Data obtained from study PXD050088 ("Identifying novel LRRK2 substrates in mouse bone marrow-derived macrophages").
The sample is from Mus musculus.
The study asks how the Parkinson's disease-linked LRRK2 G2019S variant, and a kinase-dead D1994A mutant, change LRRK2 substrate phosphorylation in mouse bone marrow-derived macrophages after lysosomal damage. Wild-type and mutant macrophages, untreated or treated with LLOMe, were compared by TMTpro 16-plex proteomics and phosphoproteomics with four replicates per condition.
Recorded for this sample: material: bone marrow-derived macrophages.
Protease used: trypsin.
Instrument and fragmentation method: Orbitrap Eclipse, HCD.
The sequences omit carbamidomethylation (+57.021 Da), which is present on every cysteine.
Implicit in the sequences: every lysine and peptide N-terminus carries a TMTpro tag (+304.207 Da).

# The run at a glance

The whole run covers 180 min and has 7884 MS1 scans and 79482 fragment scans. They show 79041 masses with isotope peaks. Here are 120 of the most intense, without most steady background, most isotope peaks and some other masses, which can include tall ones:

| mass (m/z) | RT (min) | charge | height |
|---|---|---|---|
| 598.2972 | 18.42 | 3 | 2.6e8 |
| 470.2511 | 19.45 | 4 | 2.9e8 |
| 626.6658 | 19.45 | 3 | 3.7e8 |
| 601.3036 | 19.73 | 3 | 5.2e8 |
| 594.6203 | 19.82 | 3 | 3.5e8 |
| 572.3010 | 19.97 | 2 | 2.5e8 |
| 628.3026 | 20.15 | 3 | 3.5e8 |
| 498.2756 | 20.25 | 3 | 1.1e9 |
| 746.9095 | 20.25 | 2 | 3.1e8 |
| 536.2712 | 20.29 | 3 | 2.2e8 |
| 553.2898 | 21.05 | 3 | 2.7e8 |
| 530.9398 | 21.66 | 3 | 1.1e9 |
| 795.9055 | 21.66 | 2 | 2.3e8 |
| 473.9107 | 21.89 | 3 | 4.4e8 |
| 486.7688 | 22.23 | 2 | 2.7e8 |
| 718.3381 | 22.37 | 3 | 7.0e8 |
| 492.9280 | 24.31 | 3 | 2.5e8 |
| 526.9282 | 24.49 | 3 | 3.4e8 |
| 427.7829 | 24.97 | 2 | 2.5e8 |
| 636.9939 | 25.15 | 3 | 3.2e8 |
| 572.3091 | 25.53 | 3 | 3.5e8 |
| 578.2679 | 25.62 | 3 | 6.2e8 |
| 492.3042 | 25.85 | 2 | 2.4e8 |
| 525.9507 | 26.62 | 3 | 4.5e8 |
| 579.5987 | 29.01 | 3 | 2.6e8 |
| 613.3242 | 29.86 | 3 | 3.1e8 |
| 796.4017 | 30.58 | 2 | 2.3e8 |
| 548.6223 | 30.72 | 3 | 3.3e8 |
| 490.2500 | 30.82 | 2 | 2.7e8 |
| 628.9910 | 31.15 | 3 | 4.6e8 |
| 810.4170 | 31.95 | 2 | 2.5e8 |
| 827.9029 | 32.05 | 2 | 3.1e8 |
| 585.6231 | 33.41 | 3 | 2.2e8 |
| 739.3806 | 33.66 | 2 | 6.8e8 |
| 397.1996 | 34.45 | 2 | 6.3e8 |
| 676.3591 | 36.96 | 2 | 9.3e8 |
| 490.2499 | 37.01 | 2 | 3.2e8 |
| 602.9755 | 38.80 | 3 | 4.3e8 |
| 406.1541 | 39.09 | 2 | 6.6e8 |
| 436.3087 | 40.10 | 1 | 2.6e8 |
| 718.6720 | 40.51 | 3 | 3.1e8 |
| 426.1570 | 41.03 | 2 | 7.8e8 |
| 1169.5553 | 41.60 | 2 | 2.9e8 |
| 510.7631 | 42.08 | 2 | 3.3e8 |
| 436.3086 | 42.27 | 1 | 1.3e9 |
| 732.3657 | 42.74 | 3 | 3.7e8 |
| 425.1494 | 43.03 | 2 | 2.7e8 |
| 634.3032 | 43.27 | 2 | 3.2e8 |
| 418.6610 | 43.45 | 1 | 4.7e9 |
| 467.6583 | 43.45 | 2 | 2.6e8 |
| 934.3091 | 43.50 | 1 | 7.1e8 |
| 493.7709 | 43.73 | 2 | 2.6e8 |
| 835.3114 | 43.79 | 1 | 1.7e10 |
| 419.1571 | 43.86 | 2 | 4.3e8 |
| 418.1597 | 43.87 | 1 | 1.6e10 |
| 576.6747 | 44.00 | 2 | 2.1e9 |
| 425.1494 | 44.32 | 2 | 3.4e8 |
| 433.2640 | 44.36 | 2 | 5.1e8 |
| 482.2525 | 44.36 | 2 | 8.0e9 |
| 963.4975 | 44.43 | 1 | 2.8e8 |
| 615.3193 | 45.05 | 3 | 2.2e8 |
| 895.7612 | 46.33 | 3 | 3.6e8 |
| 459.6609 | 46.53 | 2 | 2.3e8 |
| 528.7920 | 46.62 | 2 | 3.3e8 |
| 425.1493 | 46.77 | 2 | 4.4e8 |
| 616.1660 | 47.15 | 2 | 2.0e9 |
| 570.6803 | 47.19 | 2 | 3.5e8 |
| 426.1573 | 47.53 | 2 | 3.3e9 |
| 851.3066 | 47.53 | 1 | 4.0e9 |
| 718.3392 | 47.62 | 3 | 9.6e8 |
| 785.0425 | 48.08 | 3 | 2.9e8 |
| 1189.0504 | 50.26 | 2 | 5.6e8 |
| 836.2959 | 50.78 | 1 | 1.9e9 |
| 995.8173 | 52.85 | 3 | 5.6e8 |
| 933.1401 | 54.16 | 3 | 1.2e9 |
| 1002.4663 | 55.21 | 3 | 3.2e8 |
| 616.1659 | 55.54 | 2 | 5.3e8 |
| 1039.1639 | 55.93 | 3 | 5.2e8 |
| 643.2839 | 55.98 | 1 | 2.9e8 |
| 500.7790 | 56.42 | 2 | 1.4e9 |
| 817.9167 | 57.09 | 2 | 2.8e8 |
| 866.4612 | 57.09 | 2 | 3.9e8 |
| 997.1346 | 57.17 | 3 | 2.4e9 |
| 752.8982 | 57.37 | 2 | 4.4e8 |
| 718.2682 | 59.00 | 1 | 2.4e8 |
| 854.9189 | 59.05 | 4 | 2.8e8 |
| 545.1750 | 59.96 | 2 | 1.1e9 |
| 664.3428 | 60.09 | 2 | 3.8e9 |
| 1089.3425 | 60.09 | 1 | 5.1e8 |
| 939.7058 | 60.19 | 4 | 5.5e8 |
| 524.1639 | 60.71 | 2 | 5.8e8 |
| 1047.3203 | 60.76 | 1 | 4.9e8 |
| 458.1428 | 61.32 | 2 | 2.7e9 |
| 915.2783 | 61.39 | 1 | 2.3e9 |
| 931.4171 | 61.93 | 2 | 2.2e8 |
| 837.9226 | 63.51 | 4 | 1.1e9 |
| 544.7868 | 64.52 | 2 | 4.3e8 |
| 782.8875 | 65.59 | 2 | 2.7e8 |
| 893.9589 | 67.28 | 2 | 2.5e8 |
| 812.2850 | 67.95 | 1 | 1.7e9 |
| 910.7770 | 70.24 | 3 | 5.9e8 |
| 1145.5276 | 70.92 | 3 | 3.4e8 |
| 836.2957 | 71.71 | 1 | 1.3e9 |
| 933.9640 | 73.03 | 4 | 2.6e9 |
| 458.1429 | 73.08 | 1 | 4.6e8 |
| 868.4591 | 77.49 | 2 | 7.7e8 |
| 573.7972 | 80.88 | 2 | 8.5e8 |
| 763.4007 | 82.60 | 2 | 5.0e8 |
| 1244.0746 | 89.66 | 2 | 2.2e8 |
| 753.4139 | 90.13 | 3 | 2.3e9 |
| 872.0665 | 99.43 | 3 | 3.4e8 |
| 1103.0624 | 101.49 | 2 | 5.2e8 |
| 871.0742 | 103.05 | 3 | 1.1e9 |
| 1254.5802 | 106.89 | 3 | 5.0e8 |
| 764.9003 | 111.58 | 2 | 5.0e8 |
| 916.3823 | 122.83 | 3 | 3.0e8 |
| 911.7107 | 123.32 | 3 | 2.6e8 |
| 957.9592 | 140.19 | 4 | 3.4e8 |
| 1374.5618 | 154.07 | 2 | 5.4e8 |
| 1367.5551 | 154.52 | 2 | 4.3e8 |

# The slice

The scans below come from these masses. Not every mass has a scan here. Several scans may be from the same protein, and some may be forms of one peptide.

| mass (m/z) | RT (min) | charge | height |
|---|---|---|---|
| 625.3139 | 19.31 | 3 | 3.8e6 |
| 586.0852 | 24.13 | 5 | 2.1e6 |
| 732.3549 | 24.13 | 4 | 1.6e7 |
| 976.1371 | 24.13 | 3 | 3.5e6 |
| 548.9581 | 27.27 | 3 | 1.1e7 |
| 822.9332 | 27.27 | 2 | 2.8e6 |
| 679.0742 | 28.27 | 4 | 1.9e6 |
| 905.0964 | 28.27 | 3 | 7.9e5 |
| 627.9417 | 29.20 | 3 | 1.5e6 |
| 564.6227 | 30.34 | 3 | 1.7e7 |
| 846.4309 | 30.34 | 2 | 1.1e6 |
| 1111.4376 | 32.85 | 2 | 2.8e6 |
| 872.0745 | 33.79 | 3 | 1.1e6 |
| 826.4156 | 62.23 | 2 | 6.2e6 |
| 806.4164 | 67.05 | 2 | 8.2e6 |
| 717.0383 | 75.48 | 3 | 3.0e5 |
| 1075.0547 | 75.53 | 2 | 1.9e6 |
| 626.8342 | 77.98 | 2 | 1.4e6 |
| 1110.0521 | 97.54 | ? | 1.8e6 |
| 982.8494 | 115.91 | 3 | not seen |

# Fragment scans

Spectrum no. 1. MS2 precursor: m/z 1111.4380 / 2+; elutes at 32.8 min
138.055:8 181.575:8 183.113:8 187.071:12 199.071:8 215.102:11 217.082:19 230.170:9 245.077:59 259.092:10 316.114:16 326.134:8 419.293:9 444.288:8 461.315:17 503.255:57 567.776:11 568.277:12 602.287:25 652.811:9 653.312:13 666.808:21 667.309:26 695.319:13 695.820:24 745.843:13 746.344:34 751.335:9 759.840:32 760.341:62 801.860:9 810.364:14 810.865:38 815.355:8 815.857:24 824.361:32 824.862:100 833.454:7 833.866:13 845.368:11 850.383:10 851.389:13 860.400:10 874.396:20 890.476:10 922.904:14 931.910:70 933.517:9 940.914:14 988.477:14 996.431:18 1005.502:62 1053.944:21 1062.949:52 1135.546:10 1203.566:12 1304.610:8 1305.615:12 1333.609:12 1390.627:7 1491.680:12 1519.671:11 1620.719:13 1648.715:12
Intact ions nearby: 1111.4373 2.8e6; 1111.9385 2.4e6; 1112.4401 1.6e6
Fragment annotation: b1 +R 461.315; b7 833.454; b8 +G 890.476; b9 +D 1005.502; b9^2 503.255; b10^2 +E 567.776; y2-H2O 245.077; b9-NH3 988.477; b11-H3PO4 1203.566; b11-H3PO4^2 602.287; b12-H3PO4^2 666.808; b13-H3PO4^2 695.319; b14-H3PO4^2 759.840; b15-H3PO4^2 824.361; EGE internal 316.114; b10^2 M+1 568.277; b12-H3PO4^2 M+1 667.309
Putative IDs:
#1 RGGGSGGGDES[Phospho]EGEEVDED (prob. 99%)
Protein: Transcriptional regulator protein Pur-beta (Purb, O35295)

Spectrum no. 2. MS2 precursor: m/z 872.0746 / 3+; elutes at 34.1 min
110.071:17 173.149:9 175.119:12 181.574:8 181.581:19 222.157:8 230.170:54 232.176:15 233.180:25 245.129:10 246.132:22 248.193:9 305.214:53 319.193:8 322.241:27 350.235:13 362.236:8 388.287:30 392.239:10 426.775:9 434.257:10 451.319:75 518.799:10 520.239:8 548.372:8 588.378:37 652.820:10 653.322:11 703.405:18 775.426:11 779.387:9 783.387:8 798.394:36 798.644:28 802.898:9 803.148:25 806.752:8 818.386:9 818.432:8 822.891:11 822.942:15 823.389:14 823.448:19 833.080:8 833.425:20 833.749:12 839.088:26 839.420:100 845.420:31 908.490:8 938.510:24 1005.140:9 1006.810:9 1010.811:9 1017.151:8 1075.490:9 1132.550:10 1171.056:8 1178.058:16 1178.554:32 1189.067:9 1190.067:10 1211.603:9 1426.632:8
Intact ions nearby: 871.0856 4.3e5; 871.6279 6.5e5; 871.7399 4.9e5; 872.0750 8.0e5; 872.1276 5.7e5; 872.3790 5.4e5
Fragment annotation: y1 +K 451.319; y6 938.510; y9 +GSE 1211.603; b1 +G 362.236; b6 775.426; y5-H2O 823.448; b11-H3PO4^2 652.820; parent-H3PO4^3 839.088; whole tag 305.214; b11-H3PO4^2 M+1 653.322; parent-H3PO4^3 M+1 839.420
Putative IDs:
#1 GAGGVES[Phospho]GRCSGSEPSSSEK as its M+1 isotope (prob. 45%)
#2 GAGGVESGRCS[Phospho]GSEPSSSEK as its M+1 isotope (prob. 30%)
#3 another sequence or form (prob. 25%)
Protein: Microspherule protein 1 (Mcrs1, Q99L90), if the peptide is right

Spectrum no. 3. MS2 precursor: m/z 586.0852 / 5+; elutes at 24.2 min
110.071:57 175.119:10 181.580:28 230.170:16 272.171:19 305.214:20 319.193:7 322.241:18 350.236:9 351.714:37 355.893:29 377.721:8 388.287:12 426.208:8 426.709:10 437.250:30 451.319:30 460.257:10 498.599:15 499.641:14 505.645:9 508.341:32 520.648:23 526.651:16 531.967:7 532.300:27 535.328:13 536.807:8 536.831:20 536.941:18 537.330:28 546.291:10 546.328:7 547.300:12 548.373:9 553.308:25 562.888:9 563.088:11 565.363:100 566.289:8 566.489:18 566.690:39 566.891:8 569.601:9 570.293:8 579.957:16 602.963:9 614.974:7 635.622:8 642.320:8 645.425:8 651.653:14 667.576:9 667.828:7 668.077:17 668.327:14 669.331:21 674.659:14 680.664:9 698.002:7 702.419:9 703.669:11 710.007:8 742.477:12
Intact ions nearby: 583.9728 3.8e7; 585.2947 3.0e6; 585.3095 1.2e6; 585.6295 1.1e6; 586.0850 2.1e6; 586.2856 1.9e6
Fragment annotation: y1 +K 451.319; y2 +G 508.341; y3 +G 565.363; y4 +H 702.419; y4^2 351.714; y8^2 546.291; y10^2 +DE 668.327; b4^3 355.893; b6^3 +ED 437.250; b9^3 +S[Phospho]DD 569.601; parent-H3PO4^5 566.489; immonium H 110.071; whole tag 305.214; parent-H3PO4^5 M+1 566.690; parent-H3PO4^5 M+2 566.891
Putative IDs:
#1 GRKDEDS[Phospho]DDESQSSHGGK (prob. 85%)
#2 GRKDEDSDDES[Phospho]QSSHGGK (prob. 5%)
Protein: E3 UFM1-protein ligase 1 (Ufl1, Q8CCJ3)

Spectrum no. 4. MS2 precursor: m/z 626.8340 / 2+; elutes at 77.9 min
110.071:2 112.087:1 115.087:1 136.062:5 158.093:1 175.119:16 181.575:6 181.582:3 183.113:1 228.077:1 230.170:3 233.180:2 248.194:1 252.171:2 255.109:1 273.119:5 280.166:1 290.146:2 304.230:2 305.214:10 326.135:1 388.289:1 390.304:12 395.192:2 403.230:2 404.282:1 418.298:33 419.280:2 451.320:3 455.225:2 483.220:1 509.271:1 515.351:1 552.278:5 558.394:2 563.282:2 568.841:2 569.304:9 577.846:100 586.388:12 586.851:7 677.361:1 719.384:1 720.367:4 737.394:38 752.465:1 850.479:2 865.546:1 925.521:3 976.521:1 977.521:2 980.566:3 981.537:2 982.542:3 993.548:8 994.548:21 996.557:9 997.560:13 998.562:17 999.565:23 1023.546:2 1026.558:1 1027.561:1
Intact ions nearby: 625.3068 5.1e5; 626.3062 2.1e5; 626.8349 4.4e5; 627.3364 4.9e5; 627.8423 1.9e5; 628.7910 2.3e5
Fragment annotation: y1 +R 175.119; y2 +D 290.146; y3 +I 403.230; b1 +L 418.298; b2 +P 515.351; b3 +A 586.388; y1-NH3 158.093; y2-NH3 273.119; y5-H3PO4 569.304; y7-H3PO4 737.394; b5-H3PO4 752.465; b6-H3PO4 865.546; b7-H3PO4 980.566; a1 390.304; a3 558.394; parent-H3PO4^2 577.846; immonium R-NH3 112.087; whole tag 305.214
Putative IDs:
#1 LPAPS[Phospho]IDR (prob. 99%)
Protein: Lymphocyte cytosolic protein 2 (Lcp2, Q60787)

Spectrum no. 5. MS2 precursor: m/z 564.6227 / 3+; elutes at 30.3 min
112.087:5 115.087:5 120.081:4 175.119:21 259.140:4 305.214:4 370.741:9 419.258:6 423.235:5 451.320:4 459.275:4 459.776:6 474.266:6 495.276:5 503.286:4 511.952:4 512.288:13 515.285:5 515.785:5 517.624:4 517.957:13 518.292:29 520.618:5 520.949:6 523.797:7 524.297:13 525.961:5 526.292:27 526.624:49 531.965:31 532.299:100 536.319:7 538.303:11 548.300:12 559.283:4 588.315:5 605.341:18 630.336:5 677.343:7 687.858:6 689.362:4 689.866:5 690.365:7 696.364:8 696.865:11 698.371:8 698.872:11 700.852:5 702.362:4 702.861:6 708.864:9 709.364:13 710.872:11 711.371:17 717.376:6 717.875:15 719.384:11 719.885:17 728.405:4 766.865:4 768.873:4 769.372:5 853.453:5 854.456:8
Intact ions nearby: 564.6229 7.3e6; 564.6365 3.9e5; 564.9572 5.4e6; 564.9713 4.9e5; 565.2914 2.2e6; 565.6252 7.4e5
Fragment annotation: y1 +R 175.119; y3 +FT 423.235; y4 +I 536.319; b1 +N 419.258; b2 +E 548.300; b3 +E 677.343; b5^2 +RR 495.276; y2-NH3 259.140; y5-H3PO4 605.341; y7-H3PO4^2 459.275; y8-H3PO4^2 523.797; y9-H3PO4^2 588.315; parent-H3PO4^3 531.965; immonium R-NH3 112.087; immonium F 120.081; whole tag 305.214
Putative IDs:
#1 NEERRS[Phospho]IFTR (prob. 98%)
Protein: Lymphocyte cytosolic protein 2 (Lcp2, Q60787)

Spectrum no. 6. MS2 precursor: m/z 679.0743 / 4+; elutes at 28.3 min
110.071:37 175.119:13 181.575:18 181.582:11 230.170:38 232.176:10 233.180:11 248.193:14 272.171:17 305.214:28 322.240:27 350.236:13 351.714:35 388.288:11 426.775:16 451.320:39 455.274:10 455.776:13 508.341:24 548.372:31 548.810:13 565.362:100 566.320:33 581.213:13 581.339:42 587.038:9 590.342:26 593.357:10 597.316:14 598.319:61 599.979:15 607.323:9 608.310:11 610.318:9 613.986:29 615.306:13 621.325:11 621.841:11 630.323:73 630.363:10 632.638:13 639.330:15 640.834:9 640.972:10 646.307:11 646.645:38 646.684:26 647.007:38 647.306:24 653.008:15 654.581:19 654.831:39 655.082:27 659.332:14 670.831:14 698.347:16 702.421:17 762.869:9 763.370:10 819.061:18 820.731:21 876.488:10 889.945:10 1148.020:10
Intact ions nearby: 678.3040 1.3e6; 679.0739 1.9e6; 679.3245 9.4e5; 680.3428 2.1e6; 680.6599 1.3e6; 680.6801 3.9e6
Compared with scan 3, this peptide measures about 213.12 Da lighter. Recurring here: that scan's y1, y2, y3, y4 and y4^2.
Fragment annotation: y1 +K 451.320; y2 +G 508.341; y3 +G 565.362; y4 +H 702.421; y4^2 351.714; y6 +SS 876.488; b2^2 +KD 426.775; b4^2 +ED 548.810; b6-H3PO4^2 640.834; b7-H3PO4^2 698.347; b8-H3PO4^2 762.869; parent-H3PO4^4 654.581; immonium H 110.071; whole tag 305.214; parent-H3PO4^4 M+1 654.831; parent-H3PO4^4 M+2 655.082; b8-H3PO4^2 M+1 763.370
Putative IDs:
#1 KDEDS[Phospho]DDESQSSHGGK (prob. 99%)
Protein: E3 UFM1-protein ligase 1 (Ufl1, Q8CCJ3)

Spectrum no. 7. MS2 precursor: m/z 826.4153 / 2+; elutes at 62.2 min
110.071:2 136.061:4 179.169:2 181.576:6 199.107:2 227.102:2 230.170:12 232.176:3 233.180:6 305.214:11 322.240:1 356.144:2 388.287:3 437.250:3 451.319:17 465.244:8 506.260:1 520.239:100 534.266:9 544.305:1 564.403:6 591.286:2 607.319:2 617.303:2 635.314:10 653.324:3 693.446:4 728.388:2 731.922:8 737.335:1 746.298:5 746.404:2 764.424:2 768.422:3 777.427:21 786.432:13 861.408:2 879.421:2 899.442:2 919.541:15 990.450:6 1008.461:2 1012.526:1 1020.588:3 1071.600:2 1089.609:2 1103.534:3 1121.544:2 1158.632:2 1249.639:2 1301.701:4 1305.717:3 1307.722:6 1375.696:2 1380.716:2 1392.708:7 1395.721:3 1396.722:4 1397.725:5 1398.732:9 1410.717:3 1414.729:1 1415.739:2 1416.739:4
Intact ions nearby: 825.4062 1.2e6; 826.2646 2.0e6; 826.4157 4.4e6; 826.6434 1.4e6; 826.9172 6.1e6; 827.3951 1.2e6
Fragment annotation: y1 +K 451.319; y2 +I 564.403; y3 +E 693.446; y5 +PE 919.541; y6 +T 1020.588; b1 +C 465.244; y7-H3PO4 1089.609; b2-H3PO4 534.266; b3-H3PO4 635.314; b5-H3PO4 861.408; b6-H3PO4 990.450; b7-H3PO4 1103.534; a1 437.250; parent-H3PO4^2 777.427; PEE internal 356.144; whole tag 305.214
Putative IDs:
#1 CS[Phospho]TPEEIK (prob. 95%)
Protein: Destrin (Dstn, Q9R0P5)

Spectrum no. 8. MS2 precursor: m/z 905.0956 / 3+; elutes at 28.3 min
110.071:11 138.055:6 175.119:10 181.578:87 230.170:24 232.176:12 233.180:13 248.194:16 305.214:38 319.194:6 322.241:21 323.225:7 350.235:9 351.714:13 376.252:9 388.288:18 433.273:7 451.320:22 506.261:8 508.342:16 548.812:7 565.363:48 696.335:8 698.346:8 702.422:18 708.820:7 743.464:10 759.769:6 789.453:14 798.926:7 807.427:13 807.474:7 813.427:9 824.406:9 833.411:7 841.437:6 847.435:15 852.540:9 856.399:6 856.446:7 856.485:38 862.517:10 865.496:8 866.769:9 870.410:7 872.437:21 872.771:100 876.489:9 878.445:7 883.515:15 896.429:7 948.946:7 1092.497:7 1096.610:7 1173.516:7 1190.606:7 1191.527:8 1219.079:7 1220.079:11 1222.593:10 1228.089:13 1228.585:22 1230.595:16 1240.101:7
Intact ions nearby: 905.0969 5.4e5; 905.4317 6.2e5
The same neutral mass as scan 6, in a different charge state and at about the same time. Recurring here: that scan's b4^2, y1, y2, y3, y4, y4^2 and y6.
Fragment annotation: y1 +K 451.320; y2 +G 508.342; y3 +G 565.363; y4 +H 702.422; y4^2 351.714; y5 +S 789.453; y6 +S 876.489; b2 +KD 852.540; b4 +ED 1096.610; b4^2 548.812; b7-H3PO4^2 698.346; b10-H3PO4^2 870.410; parent-H3PO4^3 872.437; immonium H 110.071; whole tag 305.214
Putative IDs:
#1 KDEDS[Phospho]DDESQSSHGGK (prob. 95%)
Protein: E3 UFM1-protein ligase 1 (Ufl1, Q8CCJ3)

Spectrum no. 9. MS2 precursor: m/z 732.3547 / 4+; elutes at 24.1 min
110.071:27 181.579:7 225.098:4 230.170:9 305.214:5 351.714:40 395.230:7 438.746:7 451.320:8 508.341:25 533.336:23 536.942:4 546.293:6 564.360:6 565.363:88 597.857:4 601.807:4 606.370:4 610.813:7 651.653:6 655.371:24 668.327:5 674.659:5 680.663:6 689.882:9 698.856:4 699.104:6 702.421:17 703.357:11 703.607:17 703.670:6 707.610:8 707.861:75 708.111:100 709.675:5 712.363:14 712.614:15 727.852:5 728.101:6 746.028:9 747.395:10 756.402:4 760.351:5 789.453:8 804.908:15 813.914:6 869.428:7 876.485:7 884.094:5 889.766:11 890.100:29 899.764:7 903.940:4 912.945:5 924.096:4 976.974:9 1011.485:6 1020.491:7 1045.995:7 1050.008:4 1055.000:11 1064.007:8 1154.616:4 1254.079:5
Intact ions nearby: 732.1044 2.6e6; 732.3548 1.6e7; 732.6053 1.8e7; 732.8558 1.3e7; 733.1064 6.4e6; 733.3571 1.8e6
Same neutral mass as scan 3, at another charge and at about the same time. Recurring here: that scan's y1, y2, y3, y4, y4^2, y8^2 and y10^2.
Fragment annotation: y1 +K 451.320; y2 +G 508.341; y3 +G 565.363; y4 +H 702.421; y4^2 351.714; y5 +S 789.453; y5^2 395.230; y6 +S 876.485; y6^2 438.746; y8^2 +SQ 546.293; y9^2 +E 610.813; y10^2 +D 668.327; b4^2 533.336; b5^2 +E 597.857; b6^2 +D 655.371; y9-H2O^2 601.807; y12-H3PO4^2 760.351; b7-H3PO4^2 689.882; b8-H3PO4^2 747.395; b9-H3PO4^2 804.908; b10-H3PO4^2 869.428; b11-H3PO4^2 912.945; b12-H3PO4^2 976.974; b13-H3PO4^2 1020.491; b14-H3PO4^2 1064.007; parent-H3PO4^4 707.861; parent-H2O^4 727.852; parent-NH3^4 728.101; SH internal 225.098; immonium H 110.071; whole tag 305.214; parent-H3PO4^4 M+1 708.111
Putative IDs:
#1 GRKDEDS[Phospho]DDESQSSHGGK (prob. 99%)
Protein: E3 UFM1-protein ligase 1 (Ufl1, Q8CCJ3)

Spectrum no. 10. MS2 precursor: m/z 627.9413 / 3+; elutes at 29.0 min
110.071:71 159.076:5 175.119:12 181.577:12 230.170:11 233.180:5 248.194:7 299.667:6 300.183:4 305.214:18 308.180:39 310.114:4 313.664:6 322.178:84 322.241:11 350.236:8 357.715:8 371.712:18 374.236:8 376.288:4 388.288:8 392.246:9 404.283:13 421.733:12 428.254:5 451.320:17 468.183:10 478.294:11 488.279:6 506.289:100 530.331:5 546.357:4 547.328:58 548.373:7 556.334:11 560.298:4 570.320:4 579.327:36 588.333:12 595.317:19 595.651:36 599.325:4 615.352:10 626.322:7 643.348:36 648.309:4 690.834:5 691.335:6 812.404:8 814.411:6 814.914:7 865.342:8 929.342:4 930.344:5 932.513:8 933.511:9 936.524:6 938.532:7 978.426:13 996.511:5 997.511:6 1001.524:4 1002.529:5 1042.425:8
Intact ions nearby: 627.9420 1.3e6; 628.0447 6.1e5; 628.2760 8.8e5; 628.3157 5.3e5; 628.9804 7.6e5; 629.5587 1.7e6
Fragment annotation: b1 +S 392.246; b2 +N 506.289; b3 +H 643.348; b3^2 322.178; b4^2 +V 371.712; b5^2 +L 428.254; y2-H3PO4 159.076; y5-H3PO4 468.183; y9-H3PO4 929.342; y10-H3PO4 1042.425; b2-H2O 488.279; b3-NH3 626.322; b3-NH3^2 313.664; a2 478.294; a3 615.352; DHG internal 310.114; immonium H 110.071; whole tag 305.214
Putative IDs:
#1 SNHVLAQM[Oxidation]DHGDS[Phospho]A (prob. 99%)
Protein: RAS guanyl-releasing protein 1 (Rasgrp1, Q9Z1S3)

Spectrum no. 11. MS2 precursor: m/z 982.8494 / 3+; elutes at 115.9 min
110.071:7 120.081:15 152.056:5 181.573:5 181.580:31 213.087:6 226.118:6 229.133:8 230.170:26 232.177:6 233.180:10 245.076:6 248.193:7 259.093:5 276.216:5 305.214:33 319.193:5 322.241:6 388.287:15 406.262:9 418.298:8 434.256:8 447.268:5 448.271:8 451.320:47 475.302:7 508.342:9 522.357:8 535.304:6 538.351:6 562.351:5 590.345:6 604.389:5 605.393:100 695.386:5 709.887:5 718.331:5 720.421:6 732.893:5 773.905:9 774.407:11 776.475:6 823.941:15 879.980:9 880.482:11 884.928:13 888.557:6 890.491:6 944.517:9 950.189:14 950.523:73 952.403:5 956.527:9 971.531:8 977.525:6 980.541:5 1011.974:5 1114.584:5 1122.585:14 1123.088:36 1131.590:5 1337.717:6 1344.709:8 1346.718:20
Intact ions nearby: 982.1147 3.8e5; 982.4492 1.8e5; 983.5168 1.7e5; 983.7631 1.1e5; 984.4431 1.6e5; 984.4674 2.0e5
Fragment annotation: y1 +K 451.320; y2 +G 508.342; y3 +P 605.393; y4 +D 720.421; b1 +T 406.262; b2 +E 535.304; b6 890.491; b11^2 773.905; b13^2 +VL 879.980; y7-H3PO4 977.525; b18-H3PO4^2 1122.585; parent-H3PO4^3 950.189; whole tag 305.214; b11^2 M+1 774.407; b13^2 M+1 880.482; b18-H3PO4^2 M+1 1123.088
Putative IDs:
#1 TEQGAVLREEEVLLS[Phospho]STDPGK (prob. 40%)
#2 TEQGAVLREEEVLLSS[Phospho]TDPGK (prob. 35%)
#3 TEQGAVLREEEVLLSST[Phospho]DPGK (prob. 20%)
Protein: E3 ubiquitin-protein ligase RNF213 (Rnf213, E9Q555)

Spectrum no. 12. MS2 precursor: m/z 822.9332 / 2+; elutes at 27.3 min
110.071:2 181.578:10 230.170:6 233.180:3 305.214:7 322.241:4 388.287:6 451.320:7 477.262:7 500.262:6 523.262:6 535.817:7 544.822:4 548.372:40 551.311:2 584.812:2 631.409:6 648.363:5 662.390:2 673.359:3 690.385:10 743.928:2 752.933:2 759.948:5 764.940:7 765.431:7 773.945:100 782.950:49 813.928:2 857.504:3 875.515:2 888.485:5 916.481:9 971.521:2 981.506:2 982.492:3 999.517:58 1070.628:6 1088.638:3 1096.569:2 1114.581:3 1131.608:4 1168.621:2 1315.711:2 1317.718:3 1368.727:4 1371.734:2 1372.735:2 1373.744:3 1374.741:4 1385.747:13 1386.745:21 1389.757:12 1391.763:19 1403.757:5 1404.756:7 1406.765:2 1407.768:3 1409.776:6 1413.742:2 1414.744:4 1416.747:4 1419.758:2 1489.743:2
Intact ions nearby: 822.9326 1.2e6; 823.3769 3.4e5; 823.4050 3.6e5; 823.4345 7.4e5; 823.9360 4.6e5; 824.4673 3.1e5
Fragment annotation: y1 +K 451.320; y2 +P 548.372; b2 +GD 477.262; b4 +GR 690.385; b6 +PE 916.481; y3-H3PO4 631.409; y5-H3PO4 857.504; y7-H3PO4 1070.628; y7-H3PO4^2 535.817; b4-NH3 673.359; b7-H3PO4 999.517; b7-H3PO4^2 500.262; b8-H3PO4 1096.569; a4 662.390; a6 888.485; parent-H3PO4^2 773.945; parent-H2O^2 813.928; whole tag 305.214
Putative IDs:
#1 GDGRPET[Phospho]PK (prob. 99%)
Protein: Nipped-B-like protein (Nipbl, Q6KCD5)

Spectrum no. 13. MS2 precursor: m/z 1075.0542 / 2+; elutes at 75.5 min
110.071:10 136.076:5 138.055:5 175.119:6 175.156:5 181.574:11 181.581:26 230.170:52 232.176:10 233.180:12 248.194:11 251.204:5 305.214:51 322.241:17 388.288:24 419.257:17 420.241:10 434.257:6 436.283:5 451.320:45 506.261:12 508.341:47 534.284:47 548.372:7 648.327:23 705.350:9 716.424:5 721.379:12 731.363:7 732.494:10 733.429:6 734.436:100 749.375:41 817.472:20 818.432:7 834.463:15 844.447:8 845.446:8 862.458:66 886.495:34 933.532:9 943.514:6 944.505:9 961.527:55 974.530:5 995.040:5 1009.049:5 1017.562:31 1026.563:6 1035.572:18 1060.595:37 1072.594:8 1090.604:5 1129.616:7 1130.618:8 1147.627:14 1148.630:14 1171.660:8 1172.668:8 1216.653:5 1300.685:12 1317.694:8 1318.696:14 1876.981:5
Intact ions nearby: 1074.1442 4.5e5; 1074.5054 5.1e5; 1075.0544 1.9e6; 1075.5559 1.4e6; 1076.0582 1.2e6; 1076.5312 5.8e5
Fragment annotation: y1 +K 451.320; y2 +G 508.341; y4 +PE 734.436; b1 +N 419.257; b2 +D 534.284; b3 +N 648.327; b4 +T 749.375; b5 +L 862.458; b6 +V 961.527; b7 +V 1060.595; b8 +S 1147.627; y4-H2O 716.424; y5-H3PO4 817.472; y8-H3PO4 1090.604; b4-H2O 731.363; b5-H2O 844.447; b6-H2O 943.514; b6-NH3 944.505; b8-H2O 1129.616; b9-H2O 1216.653; b10-H3PO4 1317.694; a4 721.379; a5 834.463; a6 933.532; whole tag 305.214; b5-H2O M+1 845.446; b8-H2O M+1 1130.618; b8 M+1 1148.630
Putative IDs:
#1 NDNTLVVSST[Phospho]PEGK (prob. 90%)
#2 NDNTLVVSS[Phospho]TPEGK (prob. 5%)
Protein: E3 ubiquitin-protein ligase RNF213 (Rnf213, E9Q555)

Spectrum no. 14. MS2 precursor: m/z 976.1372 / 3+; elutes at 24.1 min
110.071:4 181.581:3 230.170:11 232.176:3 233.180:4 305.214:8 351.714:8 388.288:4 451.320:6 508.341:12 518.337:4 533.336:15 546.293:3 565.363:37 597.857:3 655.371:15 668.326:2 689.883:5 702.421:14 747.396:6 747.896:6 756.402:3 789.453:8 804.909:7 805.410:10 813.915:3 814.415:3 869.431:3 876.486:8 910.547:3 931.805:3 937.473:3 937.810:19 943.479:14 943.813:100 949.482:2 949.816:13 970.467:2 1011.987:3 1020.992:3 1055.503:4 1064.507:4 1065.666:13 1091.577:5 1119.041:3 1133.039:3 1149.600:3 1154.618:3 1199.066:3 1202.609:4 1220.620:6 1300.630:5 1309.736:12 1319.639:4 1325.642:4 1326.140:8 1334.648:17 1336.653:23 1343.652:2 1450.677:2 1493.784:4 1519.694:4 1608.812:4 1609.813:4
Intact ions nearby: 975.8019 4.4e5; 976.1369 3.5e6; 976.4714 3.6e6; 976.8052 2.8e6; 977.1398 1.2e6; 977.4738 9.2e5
The same neutral mass as scan 9, in a different charge state and at about the same time. Recurring here: that scan's y2, y3, y4, y4^2, y5, y6, y8^2 and y10^2.
Fragment annotation: y1 +K 451.320; y2 +G 508.341; y3 +G 565.363; y4 +H 702.421; y4^2 351.714; y5 +S 789.453; y6 +S 876.486; y8 +SQ 1091.577; y8^2 546.293; y9 +E 1220.620; y10^2 +D 668.326; y11 +D 1450.677; b2 +GR 518.337; b4 +KD 1065.666; b4^2 533.336; b5^2 +E 597.857; b6 +D 1309.736; b6^2 655.371; y9-H2O 1202.609; y12-H3PO4 1519.694; b7-H3PO4^2 689.883; b8-H3PO4 1493.784; b8-H3PO4^2 747.396; b9-H3PO4 1608.812; b9-H3PO4^2 804.909; b10-H3PO4^2 869.431; parent-H3PO4^3 943.479; parent-NH3^3 970.467; immonium H 110.071; whole tag 305.214; b8-H3PO4^2 M+1 747.896; b9-H3PO4^2 M+1 805.410; b9-H3PO4 M+1 1609.813
Putative IDs:
#1 GRKDEDS[Phospho]DDESQSSHGGK (prob. 99%)
Protein: E3 UFM1-protein ligase 1 (Ufl1, Q8CCJ3)

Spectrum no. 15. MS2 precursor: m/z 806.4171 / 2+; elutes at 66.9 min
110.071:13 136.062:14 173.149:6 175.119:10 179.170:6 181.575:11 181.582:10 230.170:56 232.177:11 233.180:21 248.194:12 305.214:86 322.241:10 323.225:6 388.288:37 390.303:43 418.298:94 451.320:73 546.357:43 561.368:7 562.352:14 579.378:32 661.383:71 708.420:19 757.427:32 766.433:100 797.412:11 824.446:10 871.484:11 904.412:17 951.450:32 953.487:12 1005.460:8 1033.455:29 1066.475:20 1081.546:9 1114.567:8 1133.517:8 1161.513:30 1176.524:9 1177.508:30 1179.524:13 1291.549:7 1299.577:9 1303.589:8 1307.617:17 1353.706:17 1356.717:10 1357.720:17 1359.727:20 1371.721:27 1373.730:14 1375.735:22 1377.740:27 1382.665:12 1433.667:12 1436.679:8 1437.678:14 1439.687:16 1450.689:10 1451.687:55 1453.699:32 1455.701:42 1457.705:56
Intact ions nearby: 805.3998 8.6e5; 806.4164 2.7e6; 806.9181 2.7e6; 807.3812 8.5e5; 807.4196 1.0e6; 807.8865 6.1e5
Fragment annotation: y1 +K 451.320; y2 +Q 579.378; y3 +E 708.420; y4 +Y[Phospho] 951.450; y5 +D 1066.475; b1 +L 418.298; b2 +Q 546.357; b3 +D 661.383; b4 +Y[Phospho] 904.412; b5 +E 1033.455; b6 +Q 1161.513; y2-H2O 561.368; y2-NH3 562.352; y6-H2O 1176.524; y6-NH3 1177.508; a1 390.303; a5 1005.460; a6 1133.517; parent-H3PO4^2 757.427; parent-H2O^2 797.412; whole tag 305.214
Putative IDs:
#1 LQDY[Phospho]EQK (prob. 99%)
Protein: Ezrin (Ezr, P26040)

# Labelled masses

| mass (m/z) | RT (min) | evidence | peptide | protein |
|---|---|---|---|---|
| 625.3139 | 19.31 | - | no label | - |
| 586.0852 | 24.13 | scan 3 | GRKDEDS[Phospho]DDESQSSHGGK (site uncertain) | Ufl1 |
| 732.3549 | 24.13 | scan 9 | GRKDEDS[Phospho]DDESQSSHGGK | Ufl1 |
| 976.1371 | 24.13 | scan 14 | GRKDEDS[Phospho]DDESQSSHGGK | Ufl1 |
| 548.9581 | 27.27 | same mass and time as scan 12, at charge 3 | GDGRPET[Phospho]PK | Nipbl |
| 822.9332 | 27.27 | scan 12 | GDGRPET[Phospho]PK | Nipbl |
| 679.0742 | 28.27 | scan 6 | KDEDS[Phospho]DDESQSSHGGK | Ufl1 |
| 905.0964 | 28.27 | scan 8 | KDEDS[Phospho]DDESQSSHGGK | Ufl1 |
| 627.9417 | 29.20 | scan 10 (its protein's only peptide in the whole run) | SNHVLAQM[Oxidation]DHGDS[Phospho]A | Rasgrp1 (rests on one peptide) |
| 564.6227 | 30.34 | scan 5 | NEERRS[Phospho]IFTR | Lcp2 |
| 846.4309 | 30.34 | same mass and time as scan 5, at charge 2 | NEERRS[Phospho]IFTR | Lcp2 |
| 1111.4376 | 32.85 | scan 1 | RGGGSGGGDES[Phospho]EGEEVDED | Purb |
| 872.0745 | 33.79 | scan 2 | GAGGVES[Phospho]GRCSGSEPSSSEK as its M+1 isotope (only a guess) | Mcrs1, if the peptide is right |
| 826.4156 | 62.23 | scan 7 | CS[Phospho]TPEEIK | Dstn |
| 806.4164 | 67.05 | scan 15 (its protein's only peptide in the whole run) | LQDY[Phospho]EQK | Ezr (rests on one peptide) |
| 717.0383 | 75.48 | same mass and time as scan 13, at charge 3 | NDNTLVVSST[Phospho]PEGK (site uncertain) | Rnf213 |
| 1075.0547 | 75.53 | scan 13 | NDNTLVVSST[Phospho]PEGK (site uncertain) | Rnf213 |
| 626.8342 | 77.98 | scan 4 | LPAPS[Phospho]IDR | Lcp2 |
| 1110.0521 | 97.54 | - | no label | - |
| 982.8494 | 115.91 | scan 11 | TEQGAVLREEEVLLS[Phospho]STDPGK (site uncertain) | Rnf213 |

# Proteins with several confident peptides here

- Scans 3, 6, 8, 9 and 14: 2 peptides of E3 UFM1-protein ligase 1 (Ufl1, Q8CCJ3). These scans cover residues 452-469 of its 793 residues.
- Scans 4 and 5: 2 peptides of Lymphocyte cytosolic protein 2 (Lcp2, Q60787). These scans cover residues 75-84 and 230-237 of its 533 residues.
- Scans 11 and 13: 2 peptides of E3 ubiquitin-protein ligase RNF213 (Rnf213, E9Q555). These scans cover residues 37-71 of its 5148 residues.